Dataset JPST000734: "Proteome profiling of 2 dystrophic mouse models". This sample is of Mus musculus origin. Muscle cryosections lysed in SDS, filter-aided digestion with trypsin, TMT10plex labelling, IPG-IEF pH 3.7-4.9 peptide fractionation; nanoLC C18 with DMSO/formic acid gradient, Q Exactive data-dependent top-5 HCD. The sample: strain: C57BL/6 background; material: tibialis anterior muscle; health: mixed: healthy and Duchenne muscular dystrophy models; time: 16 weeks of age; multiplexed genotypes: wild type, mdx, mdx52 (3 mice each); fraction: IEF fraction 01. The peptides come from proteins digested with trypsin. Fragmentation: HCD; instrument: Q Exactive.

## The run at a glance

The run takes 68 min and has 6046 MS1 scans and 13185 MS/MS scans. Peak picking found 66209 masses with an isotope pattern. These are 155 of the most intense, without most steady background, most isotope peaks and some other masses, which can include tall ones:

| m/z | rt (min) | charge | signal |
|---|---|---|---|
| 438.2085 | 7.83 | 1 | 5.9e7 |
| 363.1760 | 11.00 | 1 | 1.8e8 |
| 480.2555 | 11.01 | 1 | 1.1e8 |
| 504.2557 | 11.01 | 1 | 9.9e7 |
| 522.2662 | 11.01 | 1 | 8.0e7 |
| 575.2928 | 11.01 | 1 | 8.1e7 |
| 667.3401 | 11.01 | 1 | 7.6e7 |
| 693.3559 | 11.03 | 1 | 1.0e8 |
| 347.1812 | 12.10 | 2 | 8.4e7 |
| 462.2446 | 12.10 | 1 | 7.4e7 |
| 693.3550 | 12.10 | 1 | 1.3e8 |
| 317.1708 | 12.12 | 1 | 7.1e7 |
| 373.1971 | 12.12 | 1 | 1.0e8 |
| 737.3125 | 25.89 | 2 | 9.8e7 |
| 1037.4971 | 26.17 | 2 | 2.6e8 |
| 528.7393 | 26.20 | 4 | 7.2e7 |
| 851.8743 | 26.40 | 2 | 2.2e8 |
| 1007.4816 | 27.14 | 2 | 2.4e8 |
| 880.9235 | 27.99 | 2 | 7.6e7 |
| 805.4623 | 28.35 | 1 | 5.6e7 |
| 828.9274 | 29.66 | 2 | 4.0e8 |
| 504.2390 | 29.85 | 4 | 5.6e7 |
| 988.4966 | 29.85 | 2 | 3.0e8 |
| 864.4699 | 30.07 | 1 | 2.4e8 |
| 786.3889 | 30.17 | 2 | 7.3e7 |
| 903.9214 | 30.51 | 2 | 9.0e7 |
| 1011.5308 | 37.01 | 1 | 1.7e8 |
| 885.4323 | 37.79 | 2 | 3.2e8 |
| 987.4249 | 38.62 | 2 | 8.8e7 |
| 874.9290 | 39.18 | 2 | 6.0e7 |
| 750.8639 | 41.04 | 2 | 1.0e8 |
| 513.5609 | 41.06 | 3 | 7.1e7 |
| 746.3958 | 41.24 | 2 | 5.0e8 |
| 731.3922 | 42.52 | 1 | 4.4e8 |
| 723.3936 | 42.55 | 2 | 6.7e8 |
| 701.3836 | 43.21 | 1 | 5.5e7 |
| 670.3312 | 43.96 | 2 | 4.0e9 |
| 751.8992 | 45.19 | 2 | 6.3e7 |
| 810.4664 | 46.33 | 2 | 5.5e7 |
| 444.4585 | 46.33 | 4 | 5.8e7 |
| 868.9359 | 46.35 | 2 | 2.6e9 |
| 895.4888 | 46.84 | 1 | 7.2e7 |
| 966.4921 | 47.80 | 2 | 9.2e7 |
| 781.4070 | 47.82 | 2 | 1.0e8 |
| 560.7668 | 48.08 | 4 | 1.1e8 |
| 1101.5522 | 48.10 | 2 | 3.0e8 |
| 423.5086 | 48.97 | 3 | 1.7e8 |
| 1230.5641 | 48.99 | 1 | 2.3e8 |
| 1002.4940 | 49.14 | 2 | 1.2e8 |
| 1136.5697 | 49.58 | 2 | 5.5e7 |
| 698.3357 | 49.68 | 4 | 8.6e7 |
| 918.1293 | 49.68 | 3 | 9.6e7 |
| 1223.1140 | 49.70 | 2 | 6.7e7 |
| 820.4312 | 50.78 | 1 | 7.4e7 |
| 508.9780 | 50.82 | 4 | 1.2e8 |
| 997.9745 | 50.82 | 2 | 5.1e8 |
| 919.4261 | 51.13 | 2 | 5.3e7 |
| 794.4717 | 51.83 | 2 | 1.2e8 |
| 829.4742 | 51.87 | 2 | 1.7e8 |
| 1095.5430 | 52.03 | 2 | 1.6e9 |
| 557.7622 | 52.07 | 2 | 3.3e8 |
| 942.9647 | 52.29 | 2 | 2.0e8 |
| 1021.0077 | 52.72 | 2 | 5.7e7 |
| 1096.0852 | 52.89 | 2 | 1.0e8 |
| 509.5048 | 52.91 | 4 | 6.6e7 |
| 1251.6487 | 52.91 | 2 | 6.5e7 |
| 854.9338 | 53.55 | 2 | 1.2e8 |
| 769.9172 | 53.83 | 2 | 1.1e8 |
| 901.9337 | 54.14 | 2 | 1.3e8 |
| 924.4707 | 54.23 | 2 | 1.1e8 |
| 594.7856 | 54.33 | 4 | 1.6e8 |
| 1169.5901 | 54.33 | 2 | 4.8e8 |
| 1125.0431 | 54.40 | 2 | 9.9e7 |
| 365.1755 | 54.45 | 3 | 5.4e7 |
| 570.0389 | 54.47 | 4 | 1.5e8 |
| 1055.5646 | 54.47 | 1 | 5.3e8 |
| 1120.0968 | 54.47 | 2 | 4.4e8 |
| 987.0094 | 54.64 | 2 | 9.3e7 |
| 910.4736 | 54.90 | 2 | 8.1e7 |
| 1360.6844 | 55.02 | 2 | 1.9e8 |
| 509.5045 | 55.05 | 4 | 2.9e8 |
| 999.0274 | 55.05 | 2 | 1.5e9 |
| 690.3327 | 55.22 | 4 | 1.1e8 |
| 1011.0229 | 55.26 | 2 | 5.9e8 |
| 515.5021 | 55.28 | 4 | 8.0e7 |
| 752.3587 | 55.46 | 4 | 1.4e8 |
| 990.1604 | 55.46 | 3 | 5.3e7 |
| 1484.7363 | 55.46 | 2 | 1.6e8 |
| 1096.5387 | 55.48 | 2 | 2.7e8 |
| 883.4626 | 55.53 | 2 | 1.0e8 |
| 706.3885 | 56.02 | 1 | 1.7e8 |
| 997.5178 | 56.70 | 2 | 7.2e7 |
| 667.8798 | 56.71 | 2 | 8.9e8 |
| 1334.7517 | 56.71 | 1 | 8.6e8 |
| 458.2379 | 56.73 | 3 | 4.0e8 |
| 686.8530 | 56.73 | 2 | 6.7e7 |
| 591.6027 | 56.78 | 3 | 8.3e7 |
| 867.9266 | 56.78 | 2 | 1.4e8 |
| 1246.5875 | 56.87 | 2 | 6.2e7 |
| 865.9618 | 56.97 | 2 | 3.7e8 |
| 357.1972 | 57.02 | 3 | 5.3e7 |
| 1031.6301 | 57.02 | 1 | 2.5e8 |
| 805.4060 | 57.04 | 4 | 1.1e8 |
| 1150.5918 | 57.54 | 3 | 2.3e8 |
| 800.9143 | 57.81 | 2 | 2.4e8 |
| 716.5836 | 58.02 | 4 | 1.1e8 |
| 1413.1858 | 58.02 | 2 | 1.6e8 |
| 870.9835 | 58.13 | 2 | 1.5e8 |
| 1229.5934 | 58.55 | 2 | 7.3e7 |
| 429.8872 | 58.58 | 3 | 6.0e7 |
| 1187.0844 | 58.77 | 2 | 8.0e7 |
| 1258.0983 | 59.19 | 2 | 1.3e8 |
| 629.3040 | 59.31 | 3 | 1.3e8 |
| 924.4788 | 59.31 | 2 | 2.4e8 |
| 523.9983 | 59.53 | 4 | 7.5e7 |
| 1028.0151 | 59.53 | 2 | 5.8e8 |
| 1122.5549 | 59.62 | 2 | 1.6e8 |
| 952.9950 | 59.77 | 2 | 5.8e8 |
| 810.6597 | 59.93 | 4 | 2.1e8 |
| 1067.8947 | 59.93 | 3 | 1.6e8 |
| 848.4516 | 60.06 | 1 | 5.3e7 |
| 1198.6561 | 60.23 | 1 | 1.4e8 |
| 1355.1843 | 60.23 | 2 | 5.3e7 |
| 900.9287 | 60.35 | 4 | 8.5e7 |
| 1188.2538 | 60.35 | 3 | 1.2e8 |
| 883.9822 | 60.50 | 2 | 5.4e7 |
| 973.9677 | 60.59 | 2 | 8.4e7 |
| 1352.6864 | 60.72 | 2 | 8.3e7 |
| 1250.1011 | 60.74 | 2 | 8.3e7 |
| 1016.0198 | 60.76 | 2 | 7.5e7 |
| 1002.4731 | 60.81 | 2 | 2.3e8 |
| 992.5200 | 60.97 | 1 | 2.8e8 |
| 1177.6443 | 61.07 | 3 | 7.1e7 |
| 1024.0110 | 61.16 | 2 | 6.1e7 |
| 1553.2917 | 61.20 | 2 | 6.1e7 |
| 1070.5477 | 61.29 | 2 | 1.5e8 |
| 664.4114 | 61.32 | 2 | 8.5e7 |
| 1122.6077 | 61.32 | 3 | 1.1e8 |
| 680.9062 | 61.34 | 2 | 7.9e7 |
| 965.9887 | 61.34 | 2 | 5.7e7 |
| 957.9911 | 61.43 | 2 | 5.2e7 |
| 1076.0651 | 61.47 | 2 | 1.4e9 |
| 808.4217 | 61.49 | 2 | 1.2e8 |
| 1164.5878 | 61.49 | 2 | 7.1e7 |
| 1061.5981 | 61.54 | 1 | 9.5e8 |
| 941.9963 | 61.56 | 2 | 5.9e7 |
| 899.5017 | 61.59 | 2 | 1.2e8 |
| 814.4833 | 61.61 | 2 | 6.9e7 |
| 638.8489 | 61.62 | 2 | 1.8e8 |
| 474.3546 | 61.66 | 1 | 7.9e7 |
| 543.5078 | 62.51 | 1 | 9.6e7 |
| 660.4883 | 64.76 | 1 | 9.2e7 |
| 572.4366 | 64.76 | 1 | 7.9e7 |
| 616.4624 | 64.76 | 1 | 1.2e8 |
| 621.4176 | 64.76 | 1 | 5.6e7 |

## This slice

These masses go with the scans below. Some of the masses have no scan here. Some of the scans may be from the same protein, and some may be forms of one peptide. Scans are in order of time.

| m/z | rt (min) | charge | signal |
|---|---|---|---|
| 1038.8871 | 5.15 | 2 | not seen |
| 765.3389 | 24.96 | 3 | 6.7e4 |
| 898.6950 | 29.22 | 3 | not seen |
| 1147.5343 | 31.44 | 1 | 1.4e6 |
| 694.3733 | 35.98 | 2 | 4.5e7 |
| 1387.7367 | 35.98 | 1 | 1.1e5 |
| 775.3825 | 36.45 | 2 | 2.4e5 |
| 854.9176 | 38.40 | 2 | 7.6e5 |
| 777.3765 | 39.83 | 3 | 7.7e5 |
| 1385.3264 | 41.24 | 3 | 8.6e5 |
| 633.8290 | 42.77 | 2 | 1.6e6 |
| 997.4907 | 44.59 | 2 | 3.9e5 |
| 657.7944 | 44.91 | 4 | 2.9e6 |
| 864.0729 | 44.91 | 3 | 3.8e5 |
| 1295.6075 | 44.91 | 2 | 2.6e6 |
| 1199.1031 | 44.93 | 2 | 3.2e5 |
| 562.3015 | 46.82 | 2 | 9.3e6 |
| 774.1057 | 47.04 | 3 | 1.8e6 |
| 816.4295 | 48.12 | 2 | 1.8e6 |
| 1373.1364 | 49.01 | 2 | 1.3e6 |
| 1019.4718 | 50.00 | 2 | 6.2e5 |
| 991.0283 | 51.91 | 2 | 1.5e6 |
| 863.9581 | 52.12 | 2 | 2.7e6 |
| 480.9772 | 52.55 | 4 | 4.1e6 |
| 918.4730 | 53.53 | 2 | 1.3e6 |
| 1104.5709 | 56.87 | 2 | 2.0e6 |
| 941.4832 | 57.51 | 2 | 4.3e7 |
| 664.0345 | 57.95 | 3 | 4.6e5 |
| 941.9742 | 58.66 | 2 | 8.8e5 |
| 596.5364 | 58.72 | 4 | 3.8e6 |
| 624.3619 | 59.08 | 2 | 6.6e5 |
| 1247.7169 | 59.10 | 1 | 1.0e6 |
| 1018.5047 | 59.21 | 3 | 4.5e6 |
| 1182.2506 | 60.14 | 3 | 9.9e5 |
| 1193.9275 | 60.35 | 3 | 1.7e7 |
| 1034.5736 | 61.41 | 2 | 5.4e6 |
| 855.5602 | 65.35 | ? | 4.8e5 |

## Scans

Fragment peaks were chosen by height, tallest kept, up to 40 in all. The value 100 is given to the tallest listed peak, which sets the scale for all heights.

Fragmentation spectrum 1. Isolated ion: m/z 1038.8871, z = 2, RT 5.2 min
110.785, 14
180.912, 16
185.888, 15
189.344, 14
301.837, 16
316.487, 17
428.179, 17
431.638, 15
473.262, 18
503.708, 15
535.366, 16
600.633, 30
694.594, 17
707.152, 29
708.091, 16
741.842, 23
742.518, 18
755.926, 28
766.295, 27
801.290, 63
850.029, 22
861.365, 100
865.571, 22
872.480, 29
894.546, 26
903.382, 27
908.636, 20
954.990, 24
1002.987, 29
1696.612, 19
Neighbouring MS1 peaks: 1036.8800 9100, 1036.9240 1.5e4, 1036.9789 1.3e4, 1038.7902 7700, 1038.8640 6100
Proposed peptide: unknown

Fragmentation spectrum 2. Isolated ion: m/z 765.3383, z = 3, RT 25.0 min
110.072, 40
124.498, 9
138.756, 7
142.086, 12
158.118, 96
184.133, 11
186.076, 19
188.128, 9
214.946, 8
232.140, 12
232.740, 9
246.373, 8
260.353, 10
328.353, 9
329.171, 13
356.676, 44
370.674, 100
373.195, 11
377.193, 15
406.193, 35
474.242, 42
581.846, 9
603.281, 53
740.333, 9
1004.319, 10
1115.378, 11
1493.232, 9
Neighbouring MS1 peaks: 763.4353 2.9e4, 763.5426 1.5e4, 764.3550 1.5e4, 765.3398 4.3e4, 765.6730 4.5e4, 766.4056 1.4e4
Proposed peptide: (tmt)-EDEHAIYADENTNTDDGR
Chance of being right: 0.85
From: Nuclear pore complex protein Nup153 (Nup153, E9Q3G8)
Peak identities: {"232.14": "y2", "474.24": "b2", "603.28": "b3", "370.67": "b4^2", "406.19": "b5^2", "110.07": "imm(H)"}

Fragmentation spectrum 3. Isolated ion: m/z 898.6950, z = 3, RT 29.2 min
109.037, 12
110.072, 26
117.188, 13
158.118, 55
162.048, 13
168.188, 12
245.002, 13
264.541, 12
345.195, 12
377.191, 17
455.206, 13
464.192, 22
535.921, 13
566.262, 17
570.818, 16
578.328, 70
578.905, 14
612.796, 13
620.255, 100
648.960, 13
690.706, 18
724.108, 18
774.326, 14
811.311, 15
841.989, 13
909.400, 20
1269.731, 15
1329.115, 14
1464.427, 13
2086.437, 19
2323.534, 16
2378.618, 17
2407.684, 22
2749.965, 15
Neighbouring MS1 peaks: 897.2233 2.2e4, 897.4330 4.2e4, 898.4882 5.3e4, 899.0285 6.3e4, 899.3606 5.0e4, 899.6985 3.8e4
Proposed peptide: (tmt)-DC(cam)DPGYHPGPEGTC(cam)DDIDEC(cam)R
Chance of being right: 0.60
From: Latent-transforming growth factor beta-binding protein 4 (Ltbp4, Q8K4G1), if the peptide is right
Peak identities: {"464.19": "y3", "345.20": "b1", "620.26": "b3", "774.33": "b5", "455.21": "int PGYH", "110.07": "imm(H)"}

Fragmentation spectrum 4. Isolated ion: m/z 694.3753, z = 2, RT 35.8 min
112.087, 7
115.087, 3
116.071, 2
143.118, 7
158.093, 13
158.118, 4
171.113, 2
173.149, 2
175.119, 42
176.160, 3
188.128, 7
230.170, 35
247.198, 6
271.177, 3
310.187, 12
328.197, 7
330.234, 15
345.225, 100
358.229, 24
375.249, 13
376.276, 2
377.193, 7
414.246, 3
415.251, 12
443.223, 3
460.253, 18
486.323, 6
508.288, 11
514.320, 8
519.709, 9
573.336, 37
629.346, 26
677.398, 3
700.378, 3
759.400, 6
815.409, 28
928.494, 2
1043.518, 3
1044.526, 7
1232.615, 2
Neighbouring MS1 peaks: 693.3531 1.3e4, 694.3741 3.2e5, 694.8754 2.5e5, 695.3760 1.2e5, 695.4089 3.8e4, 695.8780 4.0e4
Proposed peptide: (tmt)-QGVDADIN(deam)GLR
Chance of being right: 0.99
From: Keratin, type I cytoskeletal 9 (KRT9, P35527, Homo sapiens) (or a close relative), a common contaminant
Peak identities: {"175.12": "y1", "345.23": "y3", "460.25": "y4", "573.34": "y5", "759.40": "y7", "358.23": "b1", "415.25": "b2", "514.32": "b3", "629.35": "b4", "700.38": "b5", "815.41": "b6", "928.49": "b7", "1043.52": "b8", "158.09": "y1-17", "271.18": "y2-17", "328.20": "y3-17", "443.22": "y4-17", "330.23": "a1", "486.32": "a3", "143.12": "int GL-28", "171.11": "int GL", "112.09": "imm(R-17)", "230.17": "cleaved tag"}

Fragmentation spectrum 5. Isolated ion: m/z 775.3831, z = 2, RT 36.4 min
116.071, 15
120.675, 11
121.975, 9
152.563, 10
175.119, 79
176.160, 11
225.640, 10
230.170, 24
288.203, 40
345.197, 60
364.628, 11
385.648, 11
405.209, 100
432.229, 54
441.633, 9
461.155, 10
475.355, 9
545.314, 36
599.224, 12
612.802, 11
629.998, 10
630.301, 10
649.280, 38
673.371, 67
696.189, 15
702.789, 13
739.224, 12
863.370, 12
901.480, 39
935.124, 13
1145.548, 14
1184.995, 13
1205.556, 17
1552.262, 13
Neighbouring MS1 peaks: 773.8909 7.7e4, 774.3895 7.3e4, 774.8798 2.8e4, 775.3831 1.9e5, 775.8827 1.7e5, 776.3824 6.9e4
Proposed peptide: (tmt)-DSIQLDEDSE(me)R
Chance of being right: 0.90
From: Cullin-associated NEDD8-dissociated protein 2 (Cand2, Q6ZQ73)
Peak identities: {"175.12": "y1", "405.21": "y3", "649.28": "y5", "1205.56": "y10", "345.20": "b1", "432.23": "b2", "545.31": "b3", "673.37": "b4", "901.48": "b6", "1145.55": "b8", "230.17": "cleaved tag"}

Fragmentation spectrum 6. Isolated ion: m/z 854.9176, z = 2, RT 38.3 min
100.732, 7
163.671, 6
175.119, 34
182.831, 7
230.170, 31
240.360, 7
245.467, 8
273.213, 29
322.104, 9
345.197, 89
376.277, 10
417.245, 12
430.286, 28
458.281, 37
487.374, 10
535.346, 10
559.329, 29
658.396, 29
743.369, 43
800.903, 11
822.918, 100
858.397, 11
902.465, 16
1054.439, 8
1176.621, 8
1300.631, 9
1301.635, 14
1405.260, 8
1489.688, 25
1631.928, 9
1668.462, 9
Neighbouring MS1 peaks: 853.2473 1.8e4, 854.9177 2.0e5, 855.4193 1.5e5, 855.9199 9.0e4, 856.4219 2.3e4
Proposed peptide: (tmt)-DITVEDM(ox)NELER
Chance of being right: 0.99
From: Cyclin-Y (Ccny, Q8BGU5)
Peak identities: {"175.12": "y1", "417.25": "y3", "345.20": "b1", "458.28": "b2", "559.33": "b3", "658.40": "b4", "902.47": "b6", "743.37": "y6-64", "858.40": "y7-64", "1300.63": "y11-64", "430.29": "a2", "822.92": "precursor-64^2", "230.17": "cleaved tag", "1301.64": "y11-64+i"}

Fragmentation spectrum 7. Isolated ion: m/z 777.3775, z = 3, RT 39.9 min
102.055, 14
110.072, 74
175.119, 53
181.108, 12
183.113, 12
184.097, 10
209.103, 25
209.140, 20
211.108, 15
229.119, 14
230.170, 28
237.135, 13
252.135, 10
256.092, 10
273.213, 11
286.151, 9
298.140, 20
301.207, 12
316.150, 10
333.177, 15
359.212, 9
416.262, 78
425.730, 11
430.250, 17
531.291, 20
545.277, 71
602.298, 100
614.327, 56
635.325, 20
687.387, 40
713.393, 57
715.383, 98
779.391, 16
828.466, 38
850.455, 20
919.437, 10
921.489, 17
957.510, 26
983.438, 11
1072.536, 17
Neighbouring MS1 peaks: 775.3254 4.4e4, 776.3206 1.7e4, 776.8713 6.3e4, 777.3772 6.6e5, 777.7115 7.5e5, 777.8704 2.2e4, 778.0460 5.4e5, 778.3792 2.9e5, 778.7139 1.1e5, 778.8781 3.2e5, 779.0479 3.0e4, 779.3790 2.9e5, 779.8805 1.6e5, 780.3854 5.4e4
Proposed peptide: (tmt)-AEDGILEN(deam)GTDAHVM(ox)DLQR
Chance of being right: 0.95
From: Isoform 2 of Leucine-rich repeat flightless-interacting protein 1 (Lrrfip1, Q3UZ39-2) (or a close relative)
Peak identities: {"175.12": "y1", "416.26": "y3", "531.29": "y4", "301.21": "b1", "430.25": "b2", "545.28": "b3", "602.30": "b4", "715.38": "b5", "828.47": "b6", "957.51": "b7", "1072.54": "b8", "286.15": "y2-17", "614.33": "y5-64", "713.39": "y6-64", "850.46": "y7-64", "921.49": "y8-64", "273.21": "a1", "687.39": "a5", "181.11": "int AH-28", "209.10": "int AH", "209.14": "int HV-28", "229.12": "int DL", "237.14": "int HV", "102.06": "imm(E)", "110.07": "imm(H)", "230.17": "cleaved tag"}

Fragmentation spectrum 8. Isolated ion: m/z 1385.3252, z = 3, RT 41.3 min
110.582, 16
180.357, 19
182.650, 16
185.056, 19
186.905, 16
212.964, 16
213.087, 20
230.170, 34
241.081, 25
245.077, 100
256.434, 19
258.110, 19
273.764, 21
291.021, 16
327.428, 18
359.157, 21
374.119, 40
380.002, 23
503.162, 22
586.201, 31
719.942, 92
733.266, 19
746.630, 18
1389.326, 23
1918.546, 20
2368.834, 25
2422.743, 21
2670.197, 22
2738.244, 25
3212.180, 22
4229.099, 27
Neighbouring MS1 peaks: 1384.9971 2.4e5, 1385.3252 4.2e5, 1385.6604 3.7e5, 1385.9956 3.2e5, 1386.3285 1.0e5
Proposed peptide: (ac)-SDEETEQVEEEAQEEEVQEEAPEPEEK(tmt)PRPK(tmt)
Chance of being right: 0.60
From: a variant or close relative of Troponin T, fast skeletal muscle (Tnnt3, Q9QZ47), if the peptide is right
Peak identities: {"719.94": "y8^2", "245.08": "b2", "374.12": "b3", "503.16": "b4", "586.20": "b5-18", "359.16": "int TEQ", "230.17": "cleaved tag"}

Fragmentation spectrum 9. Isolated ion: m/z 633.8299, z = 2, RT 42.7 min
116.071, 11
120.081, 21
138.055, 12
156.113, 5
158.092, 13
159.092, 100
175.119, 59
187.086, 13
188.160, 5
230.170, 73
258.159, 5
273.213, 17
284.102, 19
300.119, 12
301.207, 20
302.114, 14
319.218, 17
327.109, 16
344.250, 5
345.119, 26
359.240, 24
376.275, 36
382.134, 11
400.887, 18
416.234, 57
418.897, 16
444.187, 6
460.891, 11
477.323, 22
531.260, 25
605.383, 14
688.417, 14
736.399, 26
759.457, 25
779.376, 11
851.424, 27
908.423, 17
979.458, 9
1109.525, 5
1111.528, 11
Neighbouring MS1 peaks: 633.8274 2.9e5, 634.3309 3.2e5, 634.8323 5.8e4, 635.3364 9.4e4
Proposed peptide: (tmt)-ADDTFEALR
Chance of being right: 0.99
From: Elongin-B (Elob, P62869)
Peak identities: {"175.12": "y1", "359.24": "y3", "736.40": "y6", "851.42": "y7", "301.21": "b1", "416.23": "b2", "531.26": "b3", "779.38": "b5", "908.42": "b6", "979.46": "b7", "158.09": "y1-17", "273.21": "a1", "120.08": "imm(F)", "230.17": "cleaved tag"}

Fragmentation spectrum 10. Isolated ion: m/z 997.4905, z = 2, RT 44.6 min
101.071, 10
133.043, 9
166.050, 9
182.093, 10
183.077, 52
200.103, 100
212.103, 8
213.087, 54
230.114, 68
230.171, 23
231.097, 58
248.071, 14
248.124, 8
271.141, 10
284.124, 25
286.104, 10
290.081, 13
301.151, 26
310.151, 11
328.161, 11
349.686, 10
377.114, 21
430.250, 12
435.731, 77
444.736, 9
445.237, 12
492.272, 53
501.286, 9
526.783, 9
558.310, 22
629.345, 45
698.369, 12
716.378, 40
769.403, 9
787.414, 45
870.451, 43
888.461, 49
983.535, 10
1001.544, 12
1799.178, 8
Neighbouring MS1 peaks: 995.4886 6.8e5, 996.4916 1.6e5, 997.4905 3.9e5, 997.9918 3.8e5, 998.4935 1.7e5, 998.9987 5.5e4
Proposed peptide: (tmt)-AEAGASATLSC(cam)EVAQAQT
Chance of being right: 0.99
From: Obscurin (Obscn, A2AAJ9)
Peak identities: {"248.12": "y2", "430.25": "b2", "501.29": "b3", "558.31": "b4", "629.35": "b5", "716.38": "b6", "787.41": "b7", "888.46": "b8", "1001.54": "b9", "230.11": "y2-18", "231.10": "y2-17", "301.15": "y3-18", "698.37": "b6-18", "769.40": "b7-18", "870.45": "b8-18", "983.54": "b9-18", "200.10": "int AQ", "248.07": "int SC(cam)", "271.14": "int AQA", "290.08": "int C(cam)E", "328.16": "int QAQ", "377.11": "int SC(cam)E", "101.07": "imm(Q)", "133.04": "imm(C(cam))", "230.17": "cleaved tag"}

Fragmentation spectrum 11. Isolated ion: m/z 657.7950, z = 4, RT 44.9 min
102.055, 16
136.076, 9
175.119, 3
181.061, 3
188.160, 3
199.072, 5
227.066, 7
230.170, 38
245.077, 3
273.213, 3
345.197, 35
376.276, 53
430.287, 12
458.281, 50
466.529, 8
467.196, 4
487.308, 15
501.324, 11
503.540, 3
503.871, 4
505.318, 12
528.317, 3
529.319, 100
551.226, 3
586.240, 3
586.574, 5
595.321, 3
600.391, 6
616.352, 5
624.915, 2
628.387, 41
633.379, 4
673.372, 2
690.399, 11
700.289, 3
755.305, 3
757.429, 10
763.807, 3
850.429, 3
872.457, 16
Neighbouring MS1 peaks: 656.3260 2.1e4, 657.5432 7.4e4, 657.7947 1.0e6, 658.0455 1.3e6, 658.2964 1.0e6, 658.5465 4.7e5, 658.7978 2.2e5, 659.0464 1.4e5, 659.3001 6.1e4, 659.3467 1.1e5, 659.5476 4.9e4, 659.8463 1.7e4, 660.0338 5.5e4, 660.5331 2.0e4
Proposed peptide: (tmt)-DLAVEDTEEYSC(cam)VC(cam)GQEK(tmt) with a calcium ion in place of two protons (+37.947 Da) (unlocalised)
Chance of being right: 0.90
From: Obscurin (Obscn, A2AAJ9)
Peak identities: {"376.28": "y1", "505.32": "y2", "633.38": "y3", "690.40": "y4", "850.43": "y5", "763.81": "y10^2", "345.20": "b1", "458.28": "b2", "529.32": "b3", "628.39": "b4", "757.43": "b5", "872.46": "b6", "487.31": "y2-18", "616.35": "y3-17", "673.37": "y4-17", "430.29": "a2", "501.32": "a3", "600.39": "a4", "227.07": "int ED-18", "245.08": "int ED", "102.06": "imm(E)", "136.08": "imm(Y)", "230.17": "cleaved tag"}

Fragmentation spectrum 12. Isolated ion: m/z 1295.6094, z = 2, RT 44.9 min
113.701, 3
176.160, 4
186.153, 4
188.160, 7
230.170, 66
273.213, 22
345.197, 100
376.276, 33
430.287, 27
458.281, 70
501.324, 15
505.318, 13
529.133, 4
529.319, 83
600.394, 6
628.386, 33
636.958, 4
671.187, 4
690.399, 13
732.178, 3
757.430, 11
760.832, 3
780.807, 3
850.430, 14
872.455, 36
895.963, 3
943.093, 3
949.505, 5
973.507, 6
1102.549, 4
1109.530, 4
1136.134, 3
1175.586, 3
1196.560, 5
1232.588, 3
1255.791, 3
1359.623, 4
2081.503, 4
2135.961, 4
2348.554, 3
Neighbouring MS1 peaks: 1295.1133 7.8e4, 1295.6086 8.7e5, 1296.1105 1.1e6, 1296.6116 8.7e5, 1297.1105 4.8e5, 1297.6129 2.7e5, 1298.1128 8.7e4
Relative to scan 11, this peptide measures about 37.95 Da lighter. Shared peaks include that scan's b3, b4, b5, b6, y1, y2, y4 and y5.
Proposed peptide: (tmt)-DLAVEDTEEYSC(cam)VC(cam)GQEK(tmt)
Chance of being right: 0.99
From: Obscurin (Obscn, A2AAJ9)
Peak identities: {"376.28": "y1", "505.32": "y2", "690.40": "y4", "850.43": "y5", "949.51": "y6", "1109.53": "y7", "1196.56": "y8", "1359.62": "y9", "345.20": "b1", "458.28": "b2", "529.32": "b3", "628.39": "b4", "757.43": "b5", "872.46": "b6", "973.51": "b7", "1102.55": "b8", "430.29": "a2", "501.32": "a3", "600.39": "a4", "230.17": "cleaved tag"}

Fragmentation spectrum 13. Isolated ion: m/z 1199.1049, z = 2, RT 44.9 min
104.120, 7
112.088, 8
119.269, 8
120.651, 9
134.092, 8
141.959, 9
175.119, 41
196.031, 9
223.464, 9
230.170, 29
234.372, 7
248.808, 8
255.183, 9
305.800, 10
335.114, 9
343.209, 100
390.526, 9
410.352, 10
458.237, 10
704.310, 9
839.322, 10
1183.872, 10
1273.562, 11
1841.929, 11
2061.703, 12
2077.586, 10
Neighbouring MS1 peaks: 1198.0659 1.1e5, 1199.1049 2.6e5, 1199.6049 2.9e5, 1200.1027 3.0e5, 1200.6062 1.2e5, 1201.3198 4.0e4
Proposed peptide: no reliable match

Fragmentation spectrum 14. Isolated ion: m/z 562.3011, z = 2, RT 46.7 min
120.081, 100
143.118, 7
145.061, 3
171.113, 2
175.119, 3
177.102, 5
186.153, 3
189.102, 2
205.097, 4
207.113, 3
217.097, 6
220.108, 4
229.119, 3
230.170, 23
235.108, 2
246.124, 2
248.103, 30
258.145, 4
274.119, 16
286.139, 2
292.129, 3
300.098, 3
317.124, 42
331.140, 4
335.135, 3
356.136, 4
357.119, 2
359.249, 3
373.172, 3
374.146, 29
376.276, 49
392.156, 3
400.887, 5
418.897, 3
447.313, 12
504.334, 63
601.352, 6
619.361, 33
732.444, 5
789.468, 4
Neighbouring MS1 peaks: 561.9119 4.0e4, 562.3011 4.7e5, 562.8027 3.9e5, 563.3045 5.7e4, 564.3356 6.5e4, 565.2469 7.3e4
Proposed peptide: unidentified

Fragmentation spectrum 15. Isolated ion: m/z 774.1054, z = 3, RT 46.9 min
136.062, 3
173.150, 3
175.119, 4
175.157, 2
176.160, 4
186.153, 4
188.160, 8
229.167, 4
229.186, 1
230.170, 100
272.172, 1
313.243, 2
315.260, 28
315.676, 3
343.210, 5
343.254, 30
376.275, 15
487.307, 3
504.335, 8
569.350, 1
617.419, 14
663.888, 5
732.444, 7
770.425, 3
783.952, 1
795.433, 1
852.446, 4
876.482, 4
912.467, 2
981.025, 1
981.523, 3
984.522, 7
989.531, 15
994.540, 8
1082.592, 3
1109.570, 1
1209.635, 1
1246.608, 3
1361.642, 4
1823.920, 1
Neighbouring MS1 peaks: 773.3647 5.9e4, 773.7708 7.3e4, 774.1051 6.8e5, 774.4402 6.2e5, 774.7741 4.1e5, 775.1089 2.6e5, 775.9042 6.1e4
Proposed peptide: (tmt)-IPEGEK(tmt)VDFDDIQK(tmt)
Chance of being right: 0.99
From: Troponin T, fast skeletal muscle (Tnnt3, Q9QZ47)
Peak identities: {"376.28": "y1", "504.34": "y2", "617.42": "y3", "732.44": "y4", "994.54": "y6", "1109.57": "y7", "876.48": "y11^2", "989.53": "y13^2", "343.25": "b1", "569.35": "b3", "663.89": "b8^2", "852.45": "b11^2", "487.31": "y2-17", "981.03": "y13-17^2", "315.26": "a1", "770.43": "int PEGEK(tmt)", "230.17": "cleaved tag", "981.52": "y13-17^2+i"}

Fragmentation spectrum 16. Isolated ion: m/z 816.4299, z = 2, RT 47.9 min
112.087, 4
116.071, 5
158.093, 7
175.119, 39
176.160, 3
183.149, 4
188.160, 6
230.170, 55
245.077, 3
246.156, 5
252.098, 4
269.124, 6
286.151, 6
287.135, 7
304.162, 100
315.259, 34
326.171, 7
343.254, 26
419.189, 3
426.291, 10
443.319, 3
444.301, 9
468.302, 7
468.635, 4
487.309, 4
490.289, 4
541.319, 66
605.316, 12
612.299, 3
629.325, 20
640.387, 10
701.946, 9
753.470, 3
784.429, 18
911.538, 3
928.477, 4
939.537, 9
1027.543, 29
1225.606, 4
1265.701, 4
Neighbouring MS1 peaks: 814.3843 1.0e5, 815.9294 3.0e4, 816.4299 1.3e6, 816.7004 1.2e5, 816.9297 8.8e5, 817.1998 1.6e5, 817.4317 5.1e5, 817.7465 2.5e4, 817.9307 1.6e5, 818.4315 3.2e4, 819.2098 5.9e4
Proposed peptide: (tmt)-IM(ox)N(deam)VIGEPIDER
Chance of being right: 0.99
From: ATP synthase F(1) complex catalytic subunit beta, mitochondrial (Atp5f1b, P56480)
Peak identities: {"175.12": "y1", "304.16": "y2", "419.19": "y3", "629.33": "y5", "928.48": "y8", "1027.54": "y9", "343.25": "b1", "490.29": "b2", "605.32": "b3", "158.09": "y1-17", "286.15": "y2-18", "287.14": "y2-17", "612.30": "y5-17", "1225.61": "y11-64", "426.29": "b2-64", "541.32": "b3-64", "640.39": "b4-64", "753.47": "b5-64", "939.54": "b7-64", "315.26": "a1", "784.43": "precursor-64^2", "245.08": "int DE", "326.17": "int PID", "112.09": "imm(R-17)", "230.17": "cleaved tag"}

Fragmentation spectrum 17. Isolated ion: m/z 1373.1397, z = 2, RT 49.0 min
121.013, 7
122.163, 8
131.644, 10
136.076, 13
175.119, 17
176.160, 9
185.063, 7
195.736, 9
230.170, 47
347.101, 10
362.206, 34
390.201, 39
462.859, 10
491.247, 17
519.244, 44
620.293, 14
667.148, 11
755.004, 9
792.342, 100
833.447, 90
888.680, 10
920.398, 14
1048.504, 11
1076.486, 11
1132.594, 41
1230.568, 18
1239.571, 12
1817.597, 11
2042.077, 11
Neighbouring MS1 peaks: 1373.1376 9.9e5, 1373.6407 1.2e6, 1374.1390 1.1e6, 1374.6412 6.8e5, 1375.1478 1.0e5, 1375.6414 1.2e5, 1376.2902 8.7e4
Proposed peptide: (tmt)-C(cam)ETGDQGVYVC(cam)DALDAQTSASLR
Chance of being right: 0.90
From: Obscurin (Obscn, A2AAJ9)
Peak identities: {"175.12": "y1", "833.45": "y8", "1132.59": "y11", "390.20": "b1", "519.24": "b2", "620.29": "b3", "792.34": "b5", "920.40": "b6", "1076.49": "b8", "362.21": "a1", "491.25": "a2", "347.10": "int C(cam)DA", "136.08": "imm(Y)", "230.17": "cleaved tag"}

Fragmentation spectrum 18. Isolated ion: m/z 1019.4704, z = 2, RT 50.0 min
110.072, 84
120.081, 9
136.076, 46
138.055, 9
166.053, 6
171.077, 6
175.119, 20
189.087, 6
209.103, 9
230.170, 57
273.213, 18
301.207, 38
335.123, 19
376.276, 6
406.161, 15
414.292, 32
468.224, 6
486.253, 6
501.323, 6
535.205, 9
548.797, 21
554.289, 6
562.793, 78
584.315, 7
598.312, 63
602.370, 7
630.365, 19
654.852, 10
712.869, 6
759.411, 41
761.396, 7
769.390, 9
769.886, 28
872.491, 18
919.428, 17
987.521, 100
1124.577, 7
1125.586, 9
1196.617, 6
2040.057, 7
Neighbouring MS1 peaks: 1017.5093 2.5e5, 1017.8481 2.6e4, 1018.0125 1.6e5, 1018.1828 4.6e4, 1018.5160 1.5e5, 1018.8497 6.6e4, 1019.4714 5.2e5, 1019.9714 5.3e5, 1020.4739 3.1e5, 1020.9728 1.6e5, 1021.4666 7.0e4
Proposed peptide: (tmt)-AISEELDHALNDM(ox)TSM(ox)
Chance of being right: 0.99
From: a variant or close relative of Tropomyosin alpha-1 chain (Tpm1, P58771)
Peak identities: {"166.05": "y1", "301.21": "b1", "414.29": "b2", "501.32": "b3", "630.37": "b4", "759.41": "b5", "872.49": "b6", "987.52": "b7", "1124.58": "b8", "562.79": "b8^2", "598.31": "b9^2", "654.85": "b10^2", "769.39": "b12^2", "189.09": "y2-64", "273.21": "a1", "602.37": "a4", "209.10": "int HA", "110.07": "imm(H)", "230.17": "cleaved tag", "1125.59": "b8+i"}

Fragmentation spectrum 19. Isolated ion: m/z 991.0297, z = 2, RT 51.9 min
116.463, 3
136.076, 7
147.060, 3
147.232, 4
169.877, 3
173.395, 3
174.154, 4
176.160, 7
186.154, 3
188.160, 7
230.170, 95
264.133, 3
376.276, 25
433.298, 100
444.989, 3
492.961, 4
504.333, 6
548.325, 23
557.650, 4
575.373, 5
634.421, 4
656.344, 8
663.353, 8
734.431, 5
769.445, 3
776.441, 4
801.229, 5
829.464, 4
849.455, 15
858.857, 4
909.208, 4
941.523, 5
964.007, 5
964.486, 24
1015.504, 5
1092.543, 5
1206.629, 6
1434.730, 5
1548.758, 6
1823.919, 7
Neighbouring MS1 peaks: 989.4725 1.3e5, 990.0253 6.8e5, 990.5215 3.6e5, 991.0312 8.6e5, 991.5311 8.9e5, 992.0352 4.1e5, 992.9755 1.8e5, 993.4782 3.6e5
Proposed peptide: (tmt)-LYK(succ)DDQLLDDGK(tmt)
Chance of being right: 0.90
From: Elongin-B (Elob, P62869)
Peak identities: {"376.28": "y1", "433.30": "y2", "548.33": "y3", "663.35": "y4", "776.44": "y5", "734.43": "b3", "849.46": "b4", "964.49": "b5", "1092.54": "b6", "1548.76": "b10", "136.08": "imm(Y)", "230.17": "cleaved tag"}

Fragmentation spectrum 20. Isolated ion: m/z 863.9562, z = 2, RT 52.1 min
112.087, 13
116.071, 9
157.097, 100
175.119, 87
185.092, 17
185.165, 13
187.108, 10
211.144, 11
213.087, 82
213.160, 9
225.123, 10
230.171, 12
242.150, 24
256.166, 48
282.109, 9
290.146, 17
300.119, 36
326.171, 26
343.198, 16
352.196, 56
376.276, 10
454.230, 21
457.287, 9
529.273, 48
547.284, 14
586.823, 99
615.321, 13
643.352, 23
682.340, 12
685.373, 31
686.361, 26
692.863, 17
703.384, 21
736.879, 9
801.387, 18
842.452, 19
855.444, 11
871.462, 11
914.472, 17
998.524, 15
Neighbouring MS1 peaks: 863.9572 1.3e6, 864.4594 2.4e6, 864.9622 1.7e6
Proposed peptide: unidentified

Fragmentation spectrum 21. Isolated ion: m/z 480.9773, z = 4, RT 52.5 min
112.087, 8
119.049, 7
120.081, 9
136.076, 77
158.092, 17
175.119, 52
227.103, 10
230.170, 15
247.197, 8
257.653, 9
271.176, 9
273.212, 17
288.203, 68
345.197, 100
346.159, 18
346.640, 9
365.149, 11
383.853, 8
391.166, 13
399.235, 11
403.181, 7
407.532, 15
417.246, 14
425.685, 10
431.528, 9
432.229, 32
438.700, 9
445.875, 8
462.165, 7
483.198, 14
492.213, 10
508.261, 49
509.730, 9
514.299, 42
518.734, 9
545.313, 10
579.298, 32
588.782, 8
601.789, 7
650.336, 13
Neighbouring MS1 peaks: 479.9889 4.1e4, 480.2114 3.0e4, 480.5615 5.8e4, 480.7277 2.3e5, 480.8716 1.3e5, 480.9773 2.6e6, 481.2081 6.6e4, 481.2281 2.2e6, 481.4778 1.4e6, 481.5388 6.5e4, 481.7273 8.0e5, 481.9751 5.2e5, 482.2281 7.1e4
Proposed peptide: (tmt)-DYAAYNVLDDPELR with a calcium ion in place of two protons (+37.947 Da) (unlocalised)
Chance of being right: 0.90
From: Glutaredoxin-related protein 5, mitochondrial (Glrx5, Q80Y14)
Peak identities: {"175.12": "y1", "288.20": "y2", "417.25": "y3", "514.30": "y4", "257.65": "y4^2", "345.20": "b1", "508.26": "b2", "579.30": "b3", "650.34": "b4", "158.09": "y1-17", "271.18": "y2-17", "399.24": "y3-18", "227.10": "int PE", "112.09": "imm(R-17)", "136.08": "imm(Y)", "230.17": "cleaved tag"}

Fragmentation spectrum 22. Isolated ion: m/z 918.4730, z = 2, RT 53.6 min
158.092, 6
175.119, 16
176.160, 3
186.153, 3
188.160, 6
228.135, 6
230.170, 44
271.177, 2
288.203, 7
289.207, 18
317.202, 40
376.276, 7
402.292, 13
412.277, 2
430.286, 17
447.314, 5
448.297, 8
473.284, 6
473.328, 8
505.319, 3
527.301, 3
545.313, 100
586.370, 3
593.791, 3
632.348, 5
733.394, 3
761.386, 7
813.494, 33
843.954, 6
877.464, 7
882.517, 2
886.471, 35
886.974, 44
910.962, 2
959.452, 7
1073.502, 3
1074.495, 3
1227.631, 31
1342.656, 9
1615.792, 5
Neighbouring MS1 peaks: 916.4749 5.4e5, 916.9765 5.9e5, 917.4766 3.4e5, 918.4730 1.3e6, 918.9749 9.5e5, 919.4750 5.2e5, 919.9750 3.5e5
Proposed peptide: (tmt)-SLN(deam)SEM(ox)DNILANLR
Chance of being right: 0.99
From: Trifunctional enzyme subunit alpha, mitochondrial (Hadha, Q8BMS1)
Peak identities: {"175.12": "y1", "288.20": "y2", "473.28": "y4", "586.37": "y5", "813.49": "y7", "317.20": "b1", "430.29": "b2", "545.31": "b3", "632.35": "b4", "761.39": "b5", "158.09": "y1-17", "271.18": "y2-17", "1227.63": "y11-64", "1342.66": "y12-64", "412.28": "b2-18", "527.30": "b3-18", "959.45": "b7-64", "1073.50": "b8-64", "289.21": "a1", "402.29": "a2", "733.39": "a5", "886.47": "precursor-64^2", "228.14": "int NI", "230.17": "cleaved tag", "886.97": "precursor-64^2+i"}

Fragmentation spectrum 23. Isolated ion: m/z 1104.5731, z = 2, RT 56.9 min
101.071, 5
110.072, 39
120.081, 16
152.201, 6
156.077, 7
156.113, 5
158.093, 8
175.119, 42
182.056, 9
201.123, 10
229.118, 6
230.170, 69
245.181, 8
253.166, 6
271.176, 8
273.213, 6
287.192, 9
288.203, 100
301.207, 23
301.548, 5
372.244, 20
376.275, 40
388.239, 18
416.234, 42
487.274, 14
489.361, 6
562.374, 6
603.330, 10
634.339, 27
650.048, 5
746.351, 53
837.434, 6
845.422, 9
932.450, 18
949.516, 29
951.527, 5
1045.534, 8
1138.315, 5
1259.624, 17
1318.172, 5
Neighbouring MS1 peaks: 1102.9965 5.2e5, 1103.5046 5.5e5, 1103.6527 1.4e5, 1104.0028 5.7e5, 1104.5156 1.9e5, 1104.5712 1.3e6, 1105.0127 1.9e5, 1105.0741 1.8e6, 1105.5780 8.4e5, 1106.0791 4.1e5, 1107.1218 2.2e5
Proposed peptide: (tmt)-GEAGSDVSLVDLGFQTDLR
Chance of being right: 0.99
From: Choline transporter-like protein 2 (Slc44a2, Q8BY89)
Peak identities: {"175.12": "y1", "288.20": "y2", "949.52": "y8", "287.19": "b1", "416.23": "b2", "487.27": "b3", "746.35": "b6", "845.42": "b7", "932.45": "b8", "1045.53": "b9", "1259.62": "b11", "158.09": "y1-17", "271.18": "y2-17", "388.24": "a2", "201.12": "int SL", "229.12": "int DL", "101.07": "imm(Q)", "120.08": "imm(F)", "230.17": "cleaved tag"}

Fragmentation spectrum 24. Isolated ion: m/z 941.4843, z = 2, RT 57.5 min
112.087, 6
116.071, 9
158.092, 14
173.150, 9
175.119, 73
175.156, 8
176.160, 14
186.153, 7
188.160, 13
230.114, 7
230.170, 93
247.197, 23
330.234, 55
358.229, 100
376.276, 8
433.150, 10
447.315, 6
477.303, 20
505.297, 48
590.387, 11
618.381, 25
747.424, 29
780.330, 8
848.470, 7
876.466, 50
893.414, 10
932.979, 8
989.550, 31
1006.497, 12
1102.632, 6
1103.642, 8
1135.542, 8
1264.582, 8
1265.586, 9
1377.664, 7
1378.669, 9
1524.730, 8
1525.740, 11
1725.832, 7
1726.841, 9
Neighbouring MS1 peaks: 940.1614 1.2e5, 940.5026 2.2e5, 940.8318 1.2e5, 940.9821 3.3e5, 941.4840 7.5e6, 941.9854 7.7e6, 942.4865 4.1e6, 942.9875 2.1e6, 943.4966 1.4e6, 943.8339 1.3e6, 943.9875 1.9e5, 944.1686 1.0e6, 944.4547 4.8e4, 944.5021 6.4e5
Proposed peptide: (tmt)-QFLEELLTTQC(cam)DR
Chance of being right: 0.99
From: Myosin regulatory light chain 11 (Myl11, P97457)
Peak identities: {"175.12": "y1", "780.33": "y6", "893.41": "y7", "1006.50": "y8", "1135.54": "y9", "1264.58": "y10", "1377.66": "y11", "1524.73": "y12", "358.23": "b1", "505.30": "b2", "618.38": "b3", "747.42": "b4", "876.47": "b5", "989.55": "b6", "1102.63": "b7", "158.09": "y1-17", "433.15": "y3-17", "330.23": "a1", "477.30": "a2", "590.39": "a3", "848.47": "a5", "230.11": "int TQ", "112.09": "imm(R-17)", "230.17": "cleaved tag", "1103.64": "b7+i", "1265.59": "y10+i", "1378.67": "y11+i", "1525.74": "y12+i"}

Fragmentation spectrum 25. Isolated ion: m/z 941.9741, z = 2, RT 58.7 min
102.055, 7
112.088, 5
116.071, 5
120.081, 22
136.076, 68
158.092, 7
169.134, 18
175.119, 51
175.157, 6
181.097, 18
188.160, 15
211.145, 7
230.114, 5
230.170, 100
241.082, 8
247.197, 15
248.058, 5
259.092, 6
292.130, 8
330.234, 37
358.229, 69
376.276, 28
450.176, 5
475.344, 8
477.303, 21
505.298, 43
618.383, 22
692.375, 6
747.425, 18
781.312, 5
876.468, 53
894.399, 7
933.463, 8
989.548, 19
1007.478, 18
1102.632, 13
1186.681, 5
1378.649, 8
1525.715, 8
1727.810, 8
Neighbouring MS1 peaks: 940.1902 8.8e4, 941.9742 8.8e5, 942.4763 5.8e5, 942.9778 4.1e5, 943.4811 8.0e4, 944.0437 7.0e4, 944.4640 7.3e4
Against scan 24, this peptide measures about 0.98 Da heavier. Shared peaks include that scan's b1, b2, b3, b4, b5, b6, b7 and y1. Moved by the same mass: that scan's y6 to 781.31, y7 to 894.40, y8 to 1007.48, y11 to 1378.65, y12 to 1525.72.
Proposed peptide: (tmt)-QFLEELLTTQ(deam)C(cam)DR
Chance of being right: 0.95
From: Myosin regulatory light chain 11 (Myl11, P97457)
Peak identities: {"175.12": "y1", "450.18": "y3", "781.31": "y6", "894.40": "y7", "1007.48": "y8", "1378.65": "y11", "1525.72": "y12", "358.23": "b1", "505.30": "b2", "618.38": "b3", "747.43": "b4", "876.47": "b5", "989.55": "b6", "1102.63": "b7", "158.09": "y1-17", "330.23": "a1", "477.30": "a2", "933.46": "precursor-17^2", "241.08": "int EE-18", "259.09": "int EE", "102.06": "imm(E)", "112.09": "imm(R-17)", "120.08": "imm(F)", "230.17": "cleaved tag"}

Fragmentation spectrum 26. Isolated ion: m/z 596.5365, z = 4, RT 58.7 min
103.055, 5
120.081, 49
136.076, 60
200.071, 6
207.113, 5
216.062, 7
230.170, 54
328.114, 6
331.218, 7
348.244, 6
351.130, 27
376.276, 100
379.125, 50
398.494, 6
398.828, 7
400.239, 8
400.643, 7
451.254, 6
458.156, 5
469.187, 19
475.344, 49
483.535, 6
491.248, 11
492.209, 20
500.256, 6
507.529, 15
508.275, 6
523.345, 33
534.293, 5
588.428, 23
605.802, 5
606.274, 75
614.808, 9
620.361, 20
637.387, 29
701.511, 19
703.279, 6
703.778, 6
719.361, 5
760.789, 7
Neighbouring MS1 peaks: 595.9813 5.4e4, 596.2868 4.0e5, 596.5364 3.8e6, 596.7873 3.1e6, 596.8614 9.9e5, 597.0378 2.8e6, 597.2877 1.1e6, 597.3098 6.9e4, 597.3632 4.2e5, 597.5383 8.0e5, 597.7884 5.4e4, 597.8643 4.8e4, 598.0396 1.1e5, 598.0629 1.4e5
Proposed peptide: (tmt)-TC(cam)DISFSDPDDLLNFK(tmt) plus a calcium ion in place of two protons (+37.947 Da), site not determined
Chance of being right: 0.90
From: NEDD8-conjugating enzyme Ubc12 (Ube2m, P61082)
Peak identities: {"376.28": "y1", "523.35": "y2", "637.39": "y3", "614.81": "y8^2", "331.22": "b1", "491.25": "b2", "606.27": "b3", "719.36": "b4", "620.36": "y3-17", "500.26": "y6-17^2", "605.80": "y8-18^2", "328.11": "int DPD", "120.08": "imm(F)", "230.17": "cleaved tag"}

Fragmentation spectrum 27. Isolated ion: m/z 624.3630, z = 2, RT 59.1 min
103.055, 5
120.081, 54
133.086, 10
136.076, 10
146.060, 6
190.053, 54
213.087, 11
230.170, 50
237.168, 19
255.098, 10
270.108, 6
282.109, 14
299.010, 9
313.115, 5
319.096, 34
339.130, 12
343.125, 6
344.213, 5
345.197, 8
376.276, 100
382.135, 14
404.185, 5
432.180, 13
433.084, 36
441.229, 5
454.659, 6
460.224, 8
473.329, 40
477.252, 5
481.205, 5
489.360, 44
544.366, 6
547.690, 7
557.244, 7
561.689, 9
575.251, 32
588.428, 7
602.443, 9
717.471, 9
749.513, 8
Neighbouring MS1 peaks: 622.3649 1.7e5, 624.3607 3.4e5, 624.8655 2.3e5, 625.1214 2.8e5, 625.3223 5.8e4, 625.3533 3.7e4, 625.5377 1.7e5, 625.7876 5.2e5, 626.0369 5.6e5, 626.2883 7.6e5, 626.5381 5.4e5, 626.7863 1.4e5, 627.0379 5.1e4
Proposed peptide: (ac)-M(ox)ELVEVLK(tmt)
Chance of being right: 0.99
From: NADH dehydrogenase [ubiquinone] 1 alpha subcomplex subunit 12 (Ndufa12, Q7TMF3)
Peak identities: {"376.28": "y1", "489.36": "y2", "588.43": "y3", "717.47": "y4", "190.05": "b1", "319.10": "b2", "432.18": "b3", "255.10": "b2-64", "404.19": "a3", "230.17": "cleaved tag"}

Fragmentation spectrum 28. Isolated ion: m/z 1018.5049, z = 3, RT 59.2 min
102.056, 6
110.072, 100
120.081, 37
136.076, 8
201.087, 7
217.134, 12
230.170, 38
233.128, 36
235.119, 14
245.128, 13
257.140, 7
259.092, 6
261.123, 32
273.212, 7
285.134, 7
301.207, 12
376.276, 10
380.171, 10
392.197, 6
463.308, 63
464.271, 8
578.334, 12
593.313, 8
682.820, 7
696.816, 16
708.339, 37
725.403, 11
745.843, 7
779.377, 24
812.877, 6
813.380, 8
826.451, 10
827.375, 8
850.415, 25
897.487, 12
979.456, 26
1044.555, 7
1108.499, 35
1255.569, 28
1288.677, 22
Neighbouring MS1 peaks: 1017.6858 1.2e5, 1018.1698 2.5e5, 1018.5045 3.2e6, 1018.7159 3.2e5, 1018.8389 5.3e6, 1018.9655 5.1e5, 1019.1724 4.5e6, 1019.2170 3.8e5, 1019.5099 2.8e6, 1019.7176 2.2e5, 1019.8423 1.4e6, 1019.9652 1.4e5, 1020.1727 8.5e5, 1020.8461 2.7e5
Proposed peptide: (tmt)-AYEDAAEEFHPYIPFFATFDSK(tmt)
Chance of being right: 0.99
From: Calsequestrin-1 (Casq1, O09165)
Peak identities: {"376.28": "y1", "463.31": "y2", "578.33": "y3", "725.40": "y4", "826.45": "y5", "897.49": "y6", "1044.56": "y7", "1288.68": "y9", "301.21": "b1", "464.27": "b2", "593.31": "b3", "708.34": "b4", "779.38": "b5", "850.42": "b6", "979.46": "b7", "1108.50": "b8", "1255.57": "b9", "696.82": "b10^2", "273.21": "a1", "201.09": "int AE", "217.13": "int PF-28", "233.13": "int PY-28", "235.12": "int HP", "245.13": "int PF", "257.14": "int FH-28", "259.09": "int EE", "261.12": "int PY", "285.13": "int FH", "392.20": "int PFF", "102.06": "imm(E)", "110.07": "imm(H)", "120.08": "imm(F)", "136.08": "imm(Y)", "230.17": "cleaved tag"}

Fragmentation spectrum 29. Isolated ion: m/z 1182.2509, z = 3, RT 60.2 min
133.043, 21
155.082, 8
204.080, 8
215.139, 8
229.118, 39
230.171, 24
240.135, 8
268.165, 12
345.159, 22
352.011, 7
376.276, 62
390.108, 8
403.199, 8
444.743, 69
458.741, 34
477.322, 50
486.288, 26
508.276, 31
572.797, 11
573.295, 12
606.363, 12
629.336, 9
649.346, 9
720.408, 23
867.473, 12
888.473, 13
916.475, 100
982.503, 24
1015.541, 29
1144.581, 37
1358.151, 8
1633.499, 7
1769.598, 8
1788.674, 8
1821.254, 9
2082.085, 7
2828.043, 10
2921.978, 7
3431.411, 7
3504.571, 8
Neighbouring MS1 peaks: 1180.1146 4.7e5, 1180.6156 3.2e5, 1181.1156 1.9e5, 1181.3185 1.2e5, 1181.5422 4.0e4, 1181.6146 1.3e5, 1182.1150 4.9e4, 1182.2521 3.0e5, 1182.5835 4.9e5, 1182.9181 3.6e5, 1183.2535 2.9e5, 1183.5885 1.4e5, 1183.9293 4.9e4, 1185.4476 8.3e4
Proposed peptide: (tmt)-AGQYD(-h2o)GLVELATIC(cam)ALC(cam)NDSSLDFNETK(tmt)
Chance of being right: 0.40
From: Sarcoplasmic/endoplasmic reticulum calcium ATPase 1 (Atp2a1, Q8R429), if the peptide is right
Peak identities: {"376.28": "y1", "477.32": "y2", "606.36": "y3", "720.41": "y4", "867.47": "y5", "982.50": "y6", "486.29": "b3", "649.35": "b4", "916.48": "b7", "1015.54": "b8", "1144.58": "b9", "888.47": "a7", "215.14": "int TI", "229.12": "int VE", "345.16": "int IC(cam)A", "390.11": "int C(cam)ND", "133.04": "imm(C(cam))", "230.17": "cleaved tag"}

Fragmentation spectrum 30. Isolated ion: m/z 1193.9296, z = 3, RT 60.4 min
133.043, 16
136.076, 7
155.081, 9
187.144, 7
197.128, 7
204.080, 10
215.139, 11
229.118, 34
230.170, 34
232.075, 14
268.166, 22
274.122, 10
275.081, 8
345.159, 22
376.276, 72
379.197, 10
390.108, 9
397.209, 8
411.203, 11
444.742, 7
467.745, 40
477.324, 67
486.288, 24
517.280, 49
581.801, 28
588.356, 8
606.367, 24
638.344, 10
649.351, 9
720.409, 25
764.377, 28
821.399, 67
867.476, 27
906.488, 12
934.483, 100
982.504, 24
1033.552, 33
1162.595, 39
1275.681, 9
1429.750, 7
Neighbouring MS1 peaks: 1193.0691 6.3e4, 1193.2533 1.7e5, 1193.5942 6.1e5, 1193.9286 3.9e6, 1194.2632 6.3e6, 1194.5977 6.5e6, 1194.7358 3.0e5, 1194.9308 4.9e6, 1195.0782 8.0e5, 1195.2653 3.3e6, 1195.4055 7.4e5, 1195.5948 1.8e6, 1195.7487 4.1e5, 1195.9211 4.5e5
Proposed peptide: (tmt)-GM(ox)GVDIISGSLALGPIHEFHSDEFSETEK(tmt) isolated at M+3
Chance of being right: 0.60
From: Caveolae-associated protein 4 (Cavin4, A2AMM0), if the peptide is right
Peak identities: {"376.28": "y1", "606.37": "y3", "1162.60": "b10", "1275.68": "b11", "588.36": "y3-18", "230.17": "cleaved tag"}

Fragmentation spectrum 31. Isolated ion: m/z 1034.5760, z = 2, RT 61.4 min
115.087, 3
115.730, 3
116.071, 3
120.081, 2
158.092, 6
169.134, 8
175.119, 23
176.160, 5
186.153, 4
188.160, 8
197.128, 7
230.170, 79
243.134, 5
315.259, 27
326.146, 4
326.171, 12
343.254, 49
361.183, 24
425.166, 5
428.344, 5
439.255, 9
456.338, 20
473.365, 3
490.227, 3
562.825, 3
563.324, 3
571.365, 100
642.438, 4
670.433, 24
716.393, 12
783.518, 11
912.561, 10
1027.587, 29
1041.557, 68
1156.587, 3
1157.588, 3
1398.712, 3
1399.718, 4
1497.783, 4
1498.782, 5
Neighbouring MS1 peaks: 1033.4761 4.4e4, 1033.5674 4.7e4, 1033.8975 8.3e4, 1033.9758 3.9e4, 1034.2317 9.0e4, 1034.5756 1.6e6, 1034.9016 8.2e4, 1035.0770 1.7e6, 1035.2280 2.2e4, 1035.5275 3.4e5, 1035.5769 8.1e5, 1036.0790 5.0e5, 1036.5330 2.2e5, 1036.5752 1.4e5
Proposed peptide: (tmt)-LLDVLEDPVELIEGER
Chance of being right: 0.99
From: Calsequestrin-1 (Casq1, O09165)
Peak identities: {"175.12": "y1", "361.18": "y3", "490.23": "y4", "716.39": "y6", "1041.56": "y9", "1156.59": "y10", "1398.71": "y12", "1497.78": "y13", "343.25": "b1", "456.34": "b2", "571.37": "b3", "670.43": "b4", "783.52": "b5", "912.56": "b6", "1027.59": "b7", "158.09": "y1-17", "315.26": "a1", "428.34": "a2", "642.44": "a4", "169.13": "int PV-28", "197.13": "int PV", "243.13": "int LE", "326.17": "int PVE", "439.26": "int PVEL", "230.17": "cleaved tag", "1157.59": "y10+i", "1399.72": "y12+i", "1498.78": "y13+i"}

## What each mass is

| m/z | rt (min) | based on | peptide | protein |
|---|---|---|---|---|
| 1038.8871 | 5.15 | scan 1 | unlabelled | - |
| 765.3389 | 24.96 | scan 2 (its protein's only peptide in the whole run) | (tmt)-EDEHAIYADENTNTDDGR | Nup153 (rests on one peptide) |
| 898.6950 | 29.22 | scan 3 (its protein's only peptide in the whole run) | (tmt)-DC(cam)DPGYHPGPEGTC(cam)DDIDEC(cam)R (uncertain) | Ltbp4, if the peptide is right (rests on one peptide) |
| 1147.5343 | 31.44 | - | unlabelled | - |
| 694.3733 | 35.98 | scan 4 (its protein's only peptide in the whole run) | (tmt)-QGVDADIN(deam)GLR | KRT9 of Homo sapiens (or a close relative), a contaminant (rests on one peptide) |
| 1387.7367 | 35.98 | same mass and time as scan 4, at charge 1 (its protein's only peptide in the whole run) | (tmt)-QGVDADIN(deam)GLR | KRT9 of Homo sapiens (or a close relative), a contaminant (rests on one peptide) |
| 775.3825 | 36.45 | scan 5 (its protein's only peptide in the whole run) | (tmt)-DSIQLDEDSE(me)R | Cand2 (rests on one peptide) |
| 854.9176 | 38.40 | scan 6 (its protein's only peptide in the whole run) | (tmt)-DITVEDM(ox)NELER | Ccny (rests on one peptide) |
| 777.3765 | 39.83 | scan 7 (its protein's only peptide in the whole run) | (tmt)-AEDGILEN(deam)GTDAHVM(ox)DLQR | Lrrfip1 (or a close relative) (rests on one peptide) |
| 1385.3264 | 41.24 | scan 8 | (ac)-SDEETEQVEEEAQEEEVQEEAPEPEEK(tmt)PRPK(tmt) (uncertain) | a variant or close relative of Tnnt3, if the peptide is right |
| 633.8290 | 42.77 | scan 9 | (tmt)-ADDTFEALR | Elob |
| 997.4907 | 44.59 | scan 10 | (tmt)-AEAGASATLSC(cam)EVAQAQT | Obscn |
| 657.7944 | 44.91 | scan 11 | (tmt)-DLAVEDTEEYSC(cam)VC(cam)GQEK(tmt) with a calcium ion in place of two protons (+37.947 Da) (unlocalised) | Obscn |
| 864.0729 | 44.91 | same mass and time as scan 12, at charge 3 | (tmt)-DLAVEDTEEYSC(cam)VC(cam)GQEK(tmt) | Obscn |
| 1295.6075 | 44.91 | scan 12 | (tmt)-DLAVEDTEEYSC(cam)VC(cam)GQEK(tmt) | Obscn |
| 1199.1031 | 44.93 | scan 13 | unlabelled | - |
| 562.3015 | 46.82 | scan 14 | unlabelled | - |
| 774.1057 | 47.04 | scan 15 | (tmt)-IPEGEK(tmt)VDFDDIQK(tmt) | Tnnt3 |
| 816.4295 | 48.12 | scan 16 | (tmt)-IM(ox)N(deam)VIGEPIDER | Atp5f1b |
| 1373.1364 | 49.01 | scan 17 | (tmt)-C(cam)ETGDQGVYVC(cam)DALDAQTSASLR | Obscn |
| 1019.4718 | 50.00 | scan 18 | (tmt)-AISEELDHALNDM(ox)TSM(ox) | a variant or close relative of Tpm1 |
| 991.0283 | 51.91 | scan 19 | (tmt)-LYK(succ)DDQLLDDGK(tmt) | Elob |
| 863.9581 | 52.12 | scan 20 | unlabelled | - |
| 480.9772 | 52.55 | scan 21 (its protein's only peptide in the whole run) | (tmt)-DYAAYNVLDDPELR with a calcium ion in place of two protons (+37.947 Da) (unlocalised) | Glrx5 (rests on one peptide) |
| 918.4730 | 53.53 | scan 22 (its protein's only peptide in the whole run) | (tmt)-SLN(deam)SEM(ox)DNILANLR | Hadha (rests on one peptide) |
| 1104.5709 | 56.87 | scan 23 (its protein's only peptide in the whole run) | (tmt)-GEAGSDVSLVDLGFQTDLR | Slc44a2 (rests on one peptide) |
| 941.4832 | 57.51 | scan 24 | (tmt)-QFLEELLTTQC(cam)DR | Myl11 |
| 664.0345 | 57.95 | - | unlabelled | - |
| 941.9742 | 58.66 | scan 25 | (tmt)-QFLEELLTTQ(deam)C(cam)DR | Myl11 |
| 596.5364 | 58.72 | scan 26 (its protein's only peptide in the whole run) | (tmt)-TC(cam)DISFSDPDDLLNFK(tmt) with a calcium ion in place of two protons (+37.947 Da) (unlocalised) | Ube2m (rests on one peptide) |
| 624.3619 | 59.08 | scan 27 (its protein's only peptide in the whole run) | (ac)-M(ox)ELVEVLK(tmt) | Ndufa12 (rests on one peptide) |
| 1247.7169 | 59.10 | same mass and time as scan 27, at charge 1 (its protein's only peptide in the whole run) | (ac)-M(ox)ELVEVLK(tmt) | Ndufa12 (rests on one peptide) |
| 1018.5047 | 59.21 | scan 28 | (tmt)-AYEDAAEEFHPYIPFFATFDSK(tmt) | Casq1 |
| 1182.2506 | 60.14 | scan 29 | (tmt)-AGQYD(-h2o)GLVELATIC(cam)ALC(cam)NDSSLDFNETK(tmt) (only a guess) | Atp2a1, if the peptide is right |
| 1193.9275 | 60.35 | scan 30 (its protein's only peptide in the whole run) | (tmt)-GM(ox)GVDIISGSLALGPIHEFHSDEFSETEK(tmt) isolated at M+3 (uncertain) | Cavin4, if the peptide is right (rests on one peptide) |
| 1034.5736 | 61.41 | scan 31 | (tmt)-LLDVLEDPVELIEGER | Casq1 |
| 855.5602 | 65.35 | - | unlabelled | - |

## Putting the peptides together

- Scans 9 and 19: 2 peptides of Elongin-B (Elob, P62869). These scans cover residues 44-55 and 81-89 of its 118 residues.
- Scans 10, 11, 12 and 17: 3 peptides of Obscurin (Obscn, A2AAJ9). These scans cover residues 967-984, 2659-2681 and 4718-4735 of its 8886 residues.
- Scans 28 and 31: 2 peptides of Calsequestrin-1 (Casq1, O09165). These scans cover residues 153-168 and 196-217 of its 405 residues.